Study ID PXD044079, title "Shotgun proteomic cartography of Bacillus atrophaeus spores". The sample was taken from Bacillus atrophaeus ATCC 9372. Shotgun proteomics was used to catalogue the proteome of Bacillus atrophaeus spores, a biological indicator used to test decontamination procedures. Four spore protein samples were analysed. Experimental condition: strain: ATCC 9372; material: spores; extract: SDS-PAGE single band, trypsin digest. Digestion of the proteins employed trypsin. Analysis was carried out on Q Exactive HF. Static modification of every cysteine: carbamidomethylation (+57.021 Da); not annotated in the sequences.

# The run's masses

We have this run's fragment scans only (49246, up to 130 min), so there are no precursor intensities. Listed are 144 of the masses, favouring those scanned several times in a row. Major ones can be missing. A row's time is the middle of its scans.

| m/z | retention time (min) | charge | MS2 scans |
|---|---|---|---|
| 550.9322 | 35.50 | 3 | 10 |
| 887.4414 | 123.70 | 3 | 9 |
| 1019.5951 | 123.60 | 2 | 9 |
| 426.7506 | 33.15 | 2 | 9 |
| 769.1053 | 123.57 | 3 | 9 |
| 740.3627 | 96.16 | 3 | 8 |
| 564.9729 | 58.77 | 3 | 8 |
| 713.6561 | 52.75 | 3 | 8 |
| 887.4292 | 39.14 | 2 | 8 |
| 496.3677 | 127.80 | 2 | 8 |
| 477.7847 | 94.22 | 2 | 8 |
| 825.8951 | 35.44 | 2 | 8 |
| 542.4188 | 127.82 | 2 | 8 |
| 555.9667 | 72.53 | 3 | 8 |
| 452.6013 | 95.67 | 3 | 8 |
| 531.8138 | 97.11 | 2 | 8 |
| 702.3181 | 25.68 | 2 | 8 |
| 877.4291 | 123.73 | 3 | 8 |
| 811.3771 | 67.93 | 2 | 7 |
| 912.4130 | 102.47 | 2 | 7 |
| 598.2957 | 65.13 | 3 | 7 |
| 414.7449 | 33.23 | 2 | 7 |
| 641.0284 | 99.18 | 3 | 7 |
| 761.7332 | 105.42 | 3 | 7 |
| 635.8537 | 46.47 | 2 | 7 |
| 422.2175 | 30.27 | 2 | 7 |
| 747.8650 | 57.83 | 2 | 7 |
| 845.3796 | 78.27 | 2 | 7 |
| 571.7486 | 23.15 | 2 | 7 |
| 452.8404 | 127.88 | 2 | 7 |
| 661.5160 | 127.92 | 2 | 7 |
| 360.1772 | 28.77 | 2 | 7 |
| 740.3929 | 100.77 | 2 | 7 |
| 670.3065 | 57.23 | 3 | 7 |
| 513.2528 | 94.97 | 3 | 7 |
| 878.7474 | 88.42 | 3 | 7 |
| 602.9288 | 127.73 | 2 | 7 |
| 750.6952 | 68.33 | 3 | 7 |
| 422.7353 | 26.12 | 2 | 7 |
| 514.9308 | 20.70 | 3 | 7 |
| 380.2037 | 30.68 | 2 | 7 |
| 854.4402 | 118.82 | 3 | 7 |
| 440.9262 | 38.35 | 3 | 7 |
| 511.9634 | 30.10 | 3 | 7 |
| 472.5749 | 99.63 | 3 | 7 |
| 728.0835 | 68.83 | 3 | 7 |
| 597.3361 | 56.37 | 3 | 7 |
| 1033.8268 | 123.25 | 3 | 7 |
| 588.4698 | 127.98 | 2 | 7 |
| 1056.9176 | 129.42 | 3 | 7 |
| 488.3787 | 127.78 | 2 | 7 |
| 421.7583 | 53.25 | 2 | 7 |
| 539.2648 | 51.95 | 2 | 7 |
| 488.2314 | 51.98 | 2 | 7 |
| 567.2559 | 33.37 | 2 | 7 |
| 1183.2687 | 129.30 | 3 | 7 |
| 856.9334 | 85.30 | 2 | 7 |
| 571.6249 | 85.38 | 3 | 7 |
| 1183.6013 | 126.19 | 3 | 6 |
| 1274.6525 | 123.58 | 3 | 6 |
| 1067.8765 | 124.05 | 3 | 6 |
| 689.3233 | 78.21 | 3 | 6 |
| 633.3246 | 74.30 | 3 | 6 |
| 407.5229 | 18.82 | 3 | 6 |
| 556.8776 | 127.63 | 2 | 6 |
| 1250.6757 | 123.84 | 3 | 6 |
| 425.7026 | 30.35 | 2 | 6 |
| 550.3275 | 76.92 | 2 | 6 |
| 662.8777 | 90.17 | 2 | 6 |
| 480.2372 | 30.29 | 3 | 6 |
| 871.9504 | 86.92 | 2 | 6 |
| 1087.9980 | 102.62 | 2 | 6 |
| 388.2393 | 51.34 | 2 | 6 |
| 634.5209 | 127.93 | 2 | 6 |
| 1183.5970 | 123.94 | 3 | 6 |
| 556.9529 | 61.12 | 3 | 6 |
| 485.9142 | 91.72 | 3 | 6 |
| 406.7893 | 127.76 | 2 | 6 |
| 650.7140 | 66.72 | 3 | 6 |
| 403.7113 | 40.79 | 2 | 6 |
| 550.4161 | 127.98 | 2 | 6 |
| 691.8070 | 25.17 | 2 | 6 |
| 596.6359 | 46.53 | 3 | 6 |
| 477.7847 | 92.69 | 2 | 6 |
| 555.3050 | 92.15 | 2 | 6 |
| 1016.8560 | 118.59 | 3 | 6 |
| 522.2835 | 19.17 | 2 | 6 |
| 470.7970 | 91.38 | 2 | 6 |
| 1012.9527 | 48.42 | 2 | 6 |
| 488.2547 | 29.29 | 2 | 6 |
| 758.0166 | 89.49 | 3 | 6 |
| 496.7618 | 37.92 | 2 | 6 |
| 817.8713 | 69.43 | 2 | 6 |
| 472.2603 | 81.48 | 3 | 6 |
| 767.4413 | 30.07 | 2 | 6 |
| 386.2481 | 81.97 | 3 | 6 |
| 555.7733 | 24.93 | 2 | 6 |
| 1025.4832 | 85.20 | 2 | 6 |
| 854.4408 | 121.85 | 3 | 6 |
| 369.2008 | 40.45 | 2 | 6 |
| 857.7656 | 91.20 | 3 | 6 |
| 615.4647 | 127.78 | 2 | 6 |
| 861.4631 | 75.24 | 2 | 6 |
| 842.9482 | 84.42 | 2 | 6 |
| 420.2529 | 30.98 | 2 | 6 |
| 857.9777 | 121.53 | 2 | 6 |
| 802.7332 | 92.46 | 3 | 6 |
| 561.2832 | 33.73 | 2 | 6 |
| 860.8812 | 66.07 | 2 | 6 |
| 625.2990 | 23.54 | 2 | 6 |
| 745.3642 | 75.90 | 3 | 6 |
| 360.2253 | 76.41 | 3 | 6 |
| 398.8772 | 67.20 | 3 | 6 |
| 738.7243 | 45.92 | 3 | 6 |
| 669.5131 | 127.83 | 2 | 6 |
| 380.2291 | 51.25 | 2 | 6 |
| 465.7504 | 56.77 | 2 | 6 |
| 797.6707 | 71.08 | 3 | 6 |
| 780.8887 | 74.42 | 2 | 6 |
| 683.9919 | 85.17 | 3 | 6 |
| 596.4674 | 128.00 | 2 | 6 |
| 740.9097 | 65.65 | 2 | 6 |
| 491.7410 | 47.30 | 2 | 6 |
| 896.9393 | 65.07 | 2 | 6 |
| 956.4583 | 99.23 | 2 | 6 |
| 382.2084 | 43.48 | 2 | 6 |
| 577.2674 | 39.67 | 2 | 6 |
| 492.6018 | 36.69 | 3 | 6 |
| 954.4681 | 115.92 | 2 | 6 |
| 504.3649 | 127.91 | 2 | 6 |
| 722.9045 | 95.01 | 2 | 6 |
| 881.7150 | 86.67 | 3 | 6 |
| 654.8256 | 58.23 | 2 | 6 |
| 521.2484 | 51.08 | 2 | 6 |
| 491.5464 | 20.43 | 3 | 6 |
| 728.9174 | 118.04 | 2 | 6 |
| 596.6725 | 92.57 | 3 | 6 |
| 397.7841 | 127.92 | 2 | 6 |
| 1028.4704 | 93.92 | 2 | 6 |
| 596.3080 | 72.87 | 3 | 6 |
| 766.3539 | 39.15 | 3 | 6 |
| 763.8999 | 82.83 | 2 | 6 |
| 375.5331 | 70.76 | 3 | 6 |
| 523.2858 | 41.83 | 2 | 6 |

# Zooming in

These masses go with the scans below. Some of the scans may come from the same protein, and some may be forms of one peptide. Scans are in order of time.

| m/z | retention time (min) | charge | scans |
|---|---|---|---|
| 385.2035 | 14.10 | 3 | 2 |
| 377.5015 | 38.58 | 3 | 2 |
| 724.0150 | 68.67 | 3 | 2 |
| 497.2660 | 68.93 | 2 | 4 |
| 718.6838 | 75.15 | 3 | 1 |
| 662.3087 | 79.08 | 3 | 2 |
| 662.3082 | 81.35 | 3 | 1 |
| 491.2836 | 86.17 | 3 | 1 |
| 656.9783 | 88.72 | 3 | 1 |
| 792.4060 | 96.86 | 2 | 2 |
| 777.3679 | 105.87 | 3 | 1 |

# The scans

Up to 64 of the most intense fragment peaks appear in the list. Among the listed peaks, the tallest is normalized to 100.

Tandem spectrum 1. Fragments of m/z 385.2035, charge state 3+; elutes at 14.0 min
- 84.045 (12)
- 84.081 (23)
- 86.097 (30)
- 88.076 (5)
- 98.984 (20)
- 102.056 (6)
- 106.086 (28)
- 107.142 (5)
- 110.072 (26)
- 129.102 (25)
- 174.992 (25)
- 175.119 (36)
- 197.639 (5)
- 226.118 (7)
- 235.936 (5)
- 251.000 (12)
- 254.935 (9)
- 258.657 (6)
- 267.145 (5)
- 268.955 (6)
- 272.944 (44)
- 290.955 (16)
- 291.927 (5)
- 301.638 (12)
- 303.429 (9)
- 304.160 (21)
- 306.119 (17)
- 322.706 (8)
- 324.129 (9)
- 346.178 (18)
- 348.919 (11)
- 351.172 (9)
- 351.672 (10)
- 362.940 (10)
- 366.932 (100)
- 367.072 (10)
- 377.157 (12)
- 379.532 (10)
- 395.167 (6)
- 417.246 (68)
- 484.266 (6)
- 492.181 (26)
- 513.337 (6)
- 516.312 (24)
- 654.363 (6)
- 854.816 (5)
Hits: {"EGHADKVIER": "high"}
Source protein: Monooxygenase (BATR1942_01160, A0ABN3Z619)
Assignments:
84.045,imm. E-H2O
84.081,imm. K-NH3
86.097,imm. L/I
102.056,a1
110.072,imm. H
175.119,y1
258.657,y4^2
304.160,y2
306.119,b3-H2O
322.706,y5^2
324.129,b3
377.157,b4-H2O
379.532,precursor-NH3^3
395.167,b4
417.246,y3
484.266,y8^2
492.181,b5-H2O
516.312,y4

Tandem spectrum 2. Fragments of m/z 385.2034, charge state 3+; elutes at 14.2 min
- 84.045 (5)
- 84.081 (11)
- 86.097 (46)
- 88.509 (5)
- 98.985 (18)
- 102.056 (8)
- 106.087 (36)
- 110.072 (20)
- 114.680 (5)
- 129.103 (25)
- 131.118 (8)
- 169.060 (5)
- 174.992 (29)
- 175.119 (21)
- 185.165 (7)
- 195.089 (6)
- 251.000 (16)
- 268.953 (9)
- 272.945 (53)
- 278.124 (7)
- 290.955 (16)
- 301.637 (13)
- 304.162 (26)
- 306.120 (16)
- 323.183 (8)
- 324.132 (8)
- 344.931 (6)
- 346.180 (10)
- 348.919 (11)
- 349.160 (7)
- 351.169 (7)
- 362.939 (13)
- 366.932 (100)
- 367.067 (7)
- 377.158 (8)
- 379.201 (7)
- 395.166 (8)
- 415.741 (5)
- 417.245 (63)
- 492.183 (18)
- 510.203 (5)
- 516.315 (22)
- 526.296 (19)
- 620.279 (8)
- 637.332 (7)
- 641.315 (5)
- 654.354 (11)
The same precursor as scan 1 and at about the same time. Shared peaks include that scan's b3, b4, y1, y2, y3 and y4.
Hits: {"EGHADKVIER": "high"}
Source protein: Monooxygenase (BATR1942_01160, A0ABN3Z619)
Assignments:
84.045,imm. E-H2O
84.081,imm. K-NH3
86.097,imm. L/I
102.056,a1
110.072,imm. H
169.060,b2-H2O
175.119,y1
304.162,y2
306.120,b3-H2O
323.183,y8^3
324.132,b3
377.158,b4-H2O
379.201,precursor-H2O^3
395.166,b4
415.741,y7^2
417.245,y3
492.183,b5-H2O
510.203,b5
516.315,y4
620.279,b6-H2O

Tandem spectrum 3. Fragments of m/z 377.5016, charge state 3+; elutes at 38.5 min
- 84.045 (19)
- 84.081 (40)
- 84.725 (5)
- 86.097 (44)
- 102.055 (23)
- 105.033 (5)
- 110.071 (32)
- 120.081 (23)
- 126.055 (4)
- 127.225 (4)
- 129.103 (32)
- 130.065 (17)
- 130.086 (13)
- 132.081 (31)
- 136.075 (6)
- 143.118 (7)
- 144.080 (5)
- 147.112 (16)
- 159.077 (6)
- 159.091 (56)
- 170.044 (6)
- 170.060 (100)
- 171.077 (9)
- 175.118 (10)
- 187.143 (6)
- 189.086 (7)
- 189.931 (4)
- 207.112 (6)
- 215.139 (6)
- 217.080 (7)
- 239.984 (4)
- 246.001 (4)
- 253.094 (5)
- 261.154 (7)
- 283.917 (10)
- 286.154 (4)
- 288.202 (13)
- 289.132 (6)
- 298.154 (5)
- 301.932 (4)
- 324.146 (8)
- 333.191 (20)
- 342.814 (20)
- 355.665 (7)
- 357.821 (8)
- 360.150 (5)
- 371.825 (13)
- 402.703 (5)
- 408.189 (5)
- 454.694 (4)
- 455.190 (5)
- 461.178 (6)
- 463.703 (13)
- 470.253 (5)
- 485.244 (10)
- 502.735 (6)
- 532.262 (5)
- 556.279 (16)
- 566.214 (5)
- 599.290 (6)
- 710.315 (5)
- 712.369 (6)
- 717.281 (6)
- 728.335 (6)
Hits: {"WESEEHWK": "high"}
Source protein: Monooxygenase (BATR1942_01160, A0ABN3Z619)
Assignments:
84.045,imm. E-H2O
84.081,imm. K-NH3
102.055,imm. E
110.071,imm. H
129.103,y1-H2O
130.086,y1-NH3
147.112,y1
159.091,imm. W
333.191,y2
355.665,y5-H2O^2
371.825,precursor-NH3^3
408.189,y6^2
463.703,y7-H2O^2
470.253,y3
599.290,y4
710.315,y5-H2O
728.335,y5

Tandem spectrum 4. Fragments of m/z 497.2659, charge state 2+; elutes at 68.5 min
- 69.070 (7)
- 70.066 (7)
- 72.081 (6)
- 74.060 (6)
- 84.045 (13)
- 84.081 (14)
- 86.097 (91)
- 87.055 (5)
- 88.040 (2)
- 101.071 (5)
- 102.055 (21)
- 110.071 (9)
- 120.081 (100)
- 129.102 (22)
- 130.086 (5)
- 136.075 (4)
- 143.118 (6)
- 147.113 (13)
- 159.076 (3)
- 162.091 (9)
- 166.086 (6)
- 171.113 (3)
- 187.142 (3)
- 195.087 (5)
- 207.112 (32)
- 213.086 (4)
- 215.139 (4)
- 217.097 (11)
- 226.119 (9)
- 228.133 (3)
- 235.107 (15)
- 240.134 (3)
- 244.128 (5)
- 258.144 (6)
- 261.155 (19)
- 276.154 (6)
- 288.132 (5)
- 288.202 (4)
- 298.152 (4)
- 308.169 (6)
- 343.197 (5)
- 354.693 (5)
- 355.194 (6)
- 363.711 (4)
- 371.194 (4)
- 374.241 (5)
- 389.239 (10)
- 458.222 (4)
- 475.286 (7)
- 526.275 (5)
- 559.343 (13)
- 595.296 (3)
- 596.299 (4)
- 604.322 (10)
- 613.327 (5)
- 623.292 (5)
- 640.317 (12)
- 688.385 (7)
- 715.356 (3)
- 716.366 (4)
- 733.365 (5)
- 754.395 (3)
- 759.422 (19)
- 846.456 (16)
Hits: {"FSAEGIIEK": "high"}
Source protein: Monooxygenase (BATR1942_01160, A0ABN3Z619)
Assignments:
84.045,imm. E-H2O
84.081,imm. K-NH3
86.097,imm. L/I
102.055,imm. E
120.081,imm. F
129.102,y1-H2O
130.086,y1-NH3
147.113,y1
159.076,int. SA
207.112,a2
217.097,b2-H2O
235.107,b2
258.144,y2-H2O
276.154,y2
288.132,b3-H2O
371.194,int. AEGI
389.239,y3
559.343,y5
688.385,y6
759.422,y7
846.456,y8
Likely also present: IGHFANIEETLNK (3+), giving b2 171.113, y2 261.155, b3 308.169, y3 374.241, y4 475.286, b5 526.275, b6 640.317, y6 733.365

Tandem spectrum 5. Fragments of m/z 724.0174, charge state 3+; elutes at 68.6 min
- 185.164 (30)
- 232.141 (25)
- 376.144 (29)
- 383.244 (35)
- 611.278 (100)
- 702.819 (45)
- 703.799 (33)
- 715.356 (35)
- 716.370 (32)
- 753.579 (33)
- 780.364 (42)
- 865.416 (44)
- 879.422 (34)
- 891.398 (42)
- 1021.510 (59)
Hits: {"GKAQPDYMLGTEVSM[Oxidation]YHVK": "low"}
Source protein: Monooxygenase (BATR1942_01160, A0ABN3Z619), if the peptide is right
Assignments:
383.244,y3
716.370,y6-CH4SO
780.364,y6
879.422,y7
891.398,b8

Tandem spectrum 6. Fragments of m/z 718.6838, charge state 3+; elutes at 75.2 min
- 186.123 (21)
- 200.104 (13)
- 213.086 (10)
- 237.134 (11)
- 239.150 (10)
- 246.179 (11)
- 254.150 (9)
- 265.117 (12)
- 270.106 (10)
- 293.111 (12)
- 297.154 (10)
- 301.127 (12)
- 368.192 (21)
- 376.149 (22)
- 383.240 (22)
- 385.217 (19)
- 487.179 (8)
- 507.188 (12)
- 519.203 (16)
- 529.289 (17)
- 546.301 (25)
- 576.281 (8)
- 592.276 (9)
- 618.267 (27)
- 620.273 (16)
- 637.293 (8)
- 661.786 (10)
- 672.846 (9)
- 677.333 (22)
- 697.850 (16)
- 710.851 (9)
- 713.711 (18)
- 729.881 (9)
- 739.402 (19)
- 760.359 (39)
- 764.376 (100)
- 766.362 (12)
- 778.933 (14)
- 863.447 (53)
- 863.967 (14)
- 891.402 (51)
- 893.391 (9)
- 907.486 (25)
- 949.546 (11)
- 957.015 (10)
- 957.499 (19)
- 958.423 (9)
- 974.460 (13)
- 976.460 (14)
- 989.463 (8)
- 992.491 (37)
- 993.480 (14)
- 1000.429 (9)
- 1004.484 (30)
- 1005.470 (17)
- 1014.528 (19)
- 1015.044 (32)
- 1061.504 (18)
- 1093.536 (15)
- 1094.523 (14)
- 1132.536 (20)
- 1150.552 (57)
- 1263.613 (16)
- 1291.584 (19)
Hits: {"GKAQPDYMLGTEVSMYHVK": "high"}
Source protein: Monooxygenase (BATR1942_01160, A0ABN3Z619)
Assignments:
186.123,b2
200.104,int. AQ
213.086,int. PD
237.134,int. HV
239.150,b3-H2O
246.179,y2
297.154,int. AQP
301.127,int. YH
368.192,b4-NH3
376.149,int. PDY
383.240,y3
385.217,b4
507.188,int. PDYM
519.203,int. SMYH
546.301,y4
620.273,int. PDYML
637.293,b12-H2O^2
677.333,y5
697.850,y12^2
760.359,b7
764.376,y6
863.447,y7
891.402,b8
974.460,y8-H2O
976.460,y17-NH3^2
992.491,y8
1004.484,b9
1061.504,b10
1093.536,y9
1132.536,y10-H2O
1150.552,y10
1291.584,b12

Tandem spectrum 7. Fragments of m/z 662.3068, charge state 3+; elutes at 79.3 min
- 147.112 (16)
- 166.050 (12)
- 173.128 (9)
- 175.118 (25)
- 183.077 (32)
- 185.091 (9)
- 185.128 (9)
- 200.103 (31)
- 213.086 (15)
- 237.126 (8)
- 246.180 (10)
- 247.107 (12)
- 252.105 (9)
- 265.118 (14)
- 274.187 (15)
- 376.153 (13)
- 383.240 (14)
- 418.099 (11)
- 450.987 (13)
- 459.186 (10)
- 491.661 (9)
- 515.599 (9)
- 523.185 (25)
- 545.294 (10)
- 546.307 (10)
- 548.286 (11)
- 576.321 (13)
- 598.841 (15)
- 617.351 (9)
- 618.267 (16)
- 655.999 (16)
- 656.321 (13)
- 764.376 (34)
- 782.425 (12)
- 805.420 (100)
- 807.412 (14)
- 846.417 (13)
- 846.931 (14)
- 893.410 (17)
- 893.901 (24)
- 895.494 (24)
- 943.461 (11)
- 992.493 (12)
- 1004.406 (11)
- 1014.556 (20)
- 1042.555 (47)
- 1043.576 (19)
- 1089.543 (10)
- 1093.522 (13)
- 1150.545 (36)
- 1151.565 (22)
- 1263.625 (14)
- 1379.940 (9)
Compared with scan 6, the neutral mass is about 169.13 Da lighter. Shared peaks include scan 6's y2, y3, y4, y6, y8, y9 and y10.
Hits: {"AQPDYM[Oxidation]LGTEVSMYHVK": "high"}
Source protein: Monooxygenase (BATR1942_01160, A0ABN3Z619)
Assignments:
147.112,y1
183.077,b2-NH3
200.103,b2
246.180,y2
383.240,y3
523.185,int. PDYM[Oxidation]
546.307,y4
764.376,y6
846.417,y7-NH3
893.410,y15^2
992.493,y8
1093.522,y9
1150.545,y10
1263.625,y11

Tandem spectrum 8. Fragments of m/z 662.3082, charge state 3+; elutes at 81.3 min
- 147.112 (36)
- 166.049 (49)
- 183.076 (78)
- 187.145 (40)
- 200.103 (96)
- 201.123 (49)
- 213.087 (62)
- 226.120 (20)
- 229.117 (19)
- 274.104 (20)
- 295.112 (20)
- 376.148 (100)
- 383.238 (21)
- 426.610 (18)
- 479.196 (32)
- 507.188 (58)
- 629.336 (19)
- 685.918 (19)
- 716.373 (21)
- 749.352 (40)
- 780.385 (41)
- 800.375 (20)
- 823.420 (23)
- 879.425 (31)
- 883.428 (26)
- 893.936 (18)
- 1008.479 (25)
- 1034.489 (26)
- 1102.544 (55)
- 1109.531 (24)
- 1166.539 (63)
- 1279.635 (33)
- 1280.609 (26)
The same precursor as scan 7, but 2 min later. A modification may sit on another residue here, which would move the fragments between the two sites. Shared peaks include that scan's b2, y1 and y3.
Hits: {"AQPDYMLGTEVSM[Oxidation]YHVK": "high"}
Source protein: Monooxygenase (BATR1942_01160, A0ABN3Z619)
Assignments:
147.112,y1
183.076,b2-NH3
200.103,b2
376.148,int. PDY
383.238,y3
507.188,int. PDYM
629.336,y5-CH4SO
716.373,y6-CH4SO
780.385,y6
879.425,y7
1008.479,y8
1102.544,y10-CH4SO
1109.531,y9
1166.539,y10
1279.635,y11

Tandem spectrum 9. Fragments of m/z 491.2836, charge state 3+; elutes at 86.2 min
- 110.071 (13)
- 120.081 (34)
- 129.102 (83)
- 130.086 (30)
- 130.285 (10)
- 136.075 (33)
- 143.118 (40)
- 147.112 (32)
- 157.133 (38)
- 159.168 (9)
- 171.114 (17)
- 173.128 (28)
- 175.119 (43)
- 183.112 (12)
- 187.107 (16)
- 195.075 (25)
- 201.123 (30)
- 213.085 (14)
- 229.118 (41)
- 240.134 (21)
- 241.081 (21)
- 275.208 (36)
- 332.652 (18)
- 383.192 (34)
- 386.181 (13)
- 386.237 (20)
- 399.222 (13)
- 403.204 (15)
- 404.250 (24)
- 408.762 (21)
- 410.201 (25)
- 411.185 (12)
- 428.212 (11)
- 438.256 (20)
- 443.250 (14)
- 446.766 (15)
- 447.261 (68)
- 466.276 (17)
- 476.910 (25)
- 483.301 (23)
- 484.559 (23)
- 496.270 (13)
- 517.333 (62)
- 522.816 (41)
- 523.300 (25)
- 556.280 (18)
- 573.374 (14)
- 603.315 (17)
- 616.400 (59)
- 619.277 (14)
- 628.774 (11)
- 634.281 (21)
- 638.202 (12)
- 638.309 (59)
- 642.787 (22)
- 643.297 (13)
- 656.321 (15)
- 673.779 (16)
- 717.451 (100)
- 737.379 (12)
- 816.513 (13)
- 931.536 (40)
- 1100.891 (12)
Hits: {"QEGLIDVTVLEKK": "high"}
Source protein: Monooxygenase (BATR1942_01160, A0ABN3Z619)
Assignments:
129.102,y1-H2O
130.086,y1-NH3
147.112,y1
241.081,b2-NH3
275.208,y2
386.237,y3-H2O
399.222,int. GLID
404.250,y3
408.762,y7^2
410.201,b4-H2O
411.185,b4-NH3
428.212,b4
443.250,int. TVLE
466.276,y8^2
517.333,y4
522.816,y9^2
616.400,y5
638.309,b6-H2O
656.321,b6
717.451,y6
737.379,b7-H2O
816.513,y7
931.536,y8

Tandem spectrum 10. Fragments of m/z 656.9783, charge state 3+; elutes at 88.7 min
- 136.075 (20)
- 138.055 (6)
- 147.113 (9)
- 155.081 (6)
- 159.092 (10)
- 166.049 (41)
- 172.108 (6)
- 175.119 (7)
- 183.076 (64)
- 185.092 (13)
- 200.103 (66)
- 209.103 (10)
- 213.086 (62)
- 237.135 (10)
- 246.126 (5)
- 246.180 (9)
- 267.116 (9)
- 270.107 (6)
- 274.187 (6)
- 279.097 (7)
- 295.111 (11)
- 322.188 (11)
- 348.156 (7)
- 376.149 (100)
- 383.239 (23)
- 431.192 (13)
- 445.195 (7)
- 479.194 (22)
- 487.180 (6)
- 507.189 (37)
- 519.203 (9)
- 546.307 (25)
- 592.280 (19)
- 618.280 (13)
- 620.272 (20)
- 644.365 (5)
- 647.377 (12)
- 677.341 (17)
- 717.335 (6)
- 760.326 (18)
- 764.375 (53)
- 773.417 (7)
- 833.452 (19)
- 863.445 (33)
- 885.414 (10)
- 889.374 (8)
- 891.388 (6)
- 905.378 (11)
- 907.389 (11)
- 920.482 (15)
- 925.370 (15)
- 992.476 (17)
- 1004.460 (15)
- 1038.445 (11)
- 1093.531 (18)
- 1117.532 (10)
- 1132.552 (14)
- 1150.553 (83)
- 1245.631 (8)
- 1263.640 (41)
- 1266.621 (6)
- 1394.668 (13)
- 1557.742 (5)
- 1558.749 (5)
Compared with scan 7, the neutral mass is about 15.99 Da lighter. Shared peaks include scan 7's y2, y3, y4, y6, y8, y9, y10 and y11. Shifted by that mass, divided by the ion's charge: scan 7's y15^2 to 885.414.
Hits: {"AQPDYMLGTEVSMYHVK": "high"}
Source protein: Monooxygenase (BATR1942_01160, A0ABN3Z619)
Assignments:
136.075,imm. Y
147.113,y1
172.108,a2
183.076,b2-NH3
185.092,int. PD-CO
200.103,b2
213.086,int. PD
237.135,int. HV
246.180,y2
267.116,int. YM-CO
279.097,int. DY
295.111,int. YM
376.149,int. PDY
383.239,y3
507.189,int. PDYM
519.203,int. SMYH
546.307,y4
620.272,int. PDYML
677.341,y5
764.375,y6
863.445,y7
885.414,y15^2
992.476,y8
1093.531,y9
1132.552,y10-H2O
1150.553,y10
1245.631,y11-H2O
1263.640,y11
1394.668,y12
1557.742,y13
1558.749,y13 iso1

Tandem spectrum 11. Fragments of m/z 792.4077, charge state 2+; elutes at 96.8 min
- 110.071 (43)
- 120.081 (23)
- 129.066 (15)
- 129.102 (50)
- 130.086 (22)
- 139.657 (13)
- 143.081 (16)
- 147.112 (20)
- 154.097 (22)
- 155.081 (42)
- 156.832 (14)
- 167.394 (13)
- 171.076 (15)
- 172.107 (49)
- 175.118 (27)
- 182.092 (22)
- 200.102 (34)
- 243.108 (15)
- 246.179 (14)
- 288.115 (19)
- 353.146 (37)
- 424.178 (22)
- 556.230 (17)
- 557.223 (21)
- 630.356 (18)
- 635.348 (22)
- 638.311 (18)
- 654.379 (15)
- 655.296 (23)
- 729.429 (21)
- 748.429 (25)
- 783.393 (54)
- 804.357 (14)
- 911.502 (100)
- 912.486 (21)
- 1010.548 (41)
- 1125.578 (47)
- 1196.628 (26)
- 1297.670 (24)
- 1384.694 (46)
Hits: {"QASTADVYLNQFVK": "high"}
Source protein: FMN dependent NADH:quinone oxidoreductase (azoR, A0ABM5LY00)
Assignments:
120.081,imm. F
129.102,y1-H2O
130.086,y1-NH3
147.112,y1
172.107,a2
182.092,b2-H2O
200.102,b2
243.108,int. NQ
246.179,y2
288.115,int. TAD
556.230,b6-H2O
557.223,b6-NH3
635.348,y5
655.296,b7-H2O
748.429,y6
783.393,precursor-H2O^2
911.502,y7
1010.548,y8
1125.578,y9
1196.628,y10
1297.670,y11
1384.694,y12

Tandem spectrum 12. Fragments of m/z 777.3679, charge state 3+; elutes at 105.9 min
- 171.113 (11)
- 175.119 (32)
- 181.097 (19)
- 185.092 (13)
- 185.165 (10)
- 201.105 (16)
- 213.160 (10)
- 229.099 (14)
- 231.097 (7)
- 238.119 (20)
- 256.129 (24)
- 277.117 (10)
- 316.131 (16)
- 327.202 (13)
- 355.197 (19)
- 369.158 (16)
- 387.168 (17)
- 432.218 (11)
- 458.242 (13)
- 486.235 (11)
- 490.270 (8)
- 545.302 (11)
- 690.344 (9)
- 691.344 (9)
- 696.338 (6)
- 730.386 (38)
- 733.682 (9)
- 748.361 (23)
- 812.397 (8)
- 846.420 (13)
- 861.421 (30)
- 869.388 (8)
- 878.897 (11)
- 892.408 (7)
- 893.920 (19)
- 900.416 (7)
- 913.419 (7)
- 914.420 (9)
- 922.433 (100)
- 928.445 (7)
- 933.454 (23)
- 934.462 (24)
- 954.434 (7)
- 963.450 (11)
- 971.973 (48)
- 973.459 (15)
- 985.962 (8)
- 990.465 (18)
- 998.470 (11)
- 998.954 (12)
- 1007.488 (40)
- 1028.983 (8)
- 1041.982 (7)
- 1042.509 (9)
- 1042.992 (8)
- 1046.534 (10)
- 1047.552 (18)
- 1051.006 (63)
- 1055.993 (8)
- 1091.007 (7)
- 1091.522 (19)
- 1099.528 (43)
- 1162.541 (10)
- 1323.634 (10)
Hits: unidentified

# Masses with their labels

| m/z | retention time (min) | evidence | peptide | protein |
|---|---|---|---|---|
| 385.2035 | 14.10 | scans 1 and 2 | EGHADKVIER | Monooxygenase (A0ABN3Z619) |
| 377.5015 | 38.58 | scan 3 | WESEEHWK | Monooxygenase (A0ABN3Z619) |
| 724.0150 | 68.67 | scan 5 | GKAQPDYMLGTEVSM[Oxidation]YHVK (uncertain) | Monooxygenase (A0ABN3Z619), if the peptide is right |
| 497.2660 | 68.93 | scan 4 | FSAEGIIEK | Monooxygenase (A0ABN3Z619) |
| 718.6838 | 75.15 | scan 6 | GKAQPDYMLGTEVSMYHVK | Monooxygenase (A0ABN3Z619) |
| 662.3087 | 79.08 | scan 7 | AQPDYM[Oxidation]LGTEVSMYHVK | Monooxygenase (A0ABN3Z619) |
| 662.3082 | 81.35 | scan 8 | AQPDYMLGTEVSM[Oxidation]YHVK | Monooxygenase (A0ABN3Z619) |
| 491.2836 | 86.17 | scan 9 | QEGLIDVTVLEKK | Monooxygenase (A0ABN3Z619) |
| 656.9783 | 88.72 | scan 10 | AQPDYMLGTEVSMYHVK | Monooxygenase (A0ABN3Z619) |
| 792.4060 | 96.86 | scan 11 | QASTADVYLNQFVK | azoR |
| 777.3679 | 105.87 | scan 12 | unknown | - |

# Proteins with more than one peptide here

- Scans 1, 2, 3, 4, 6, 7, 8, 9 and 10: 6 peptides of Monooxygenase (BATR1942_01160, A0ABN3Z619). These scans cover residues 12-43, 57-64 and 81-99 of its 107 residues. Scan 5 may belong here too.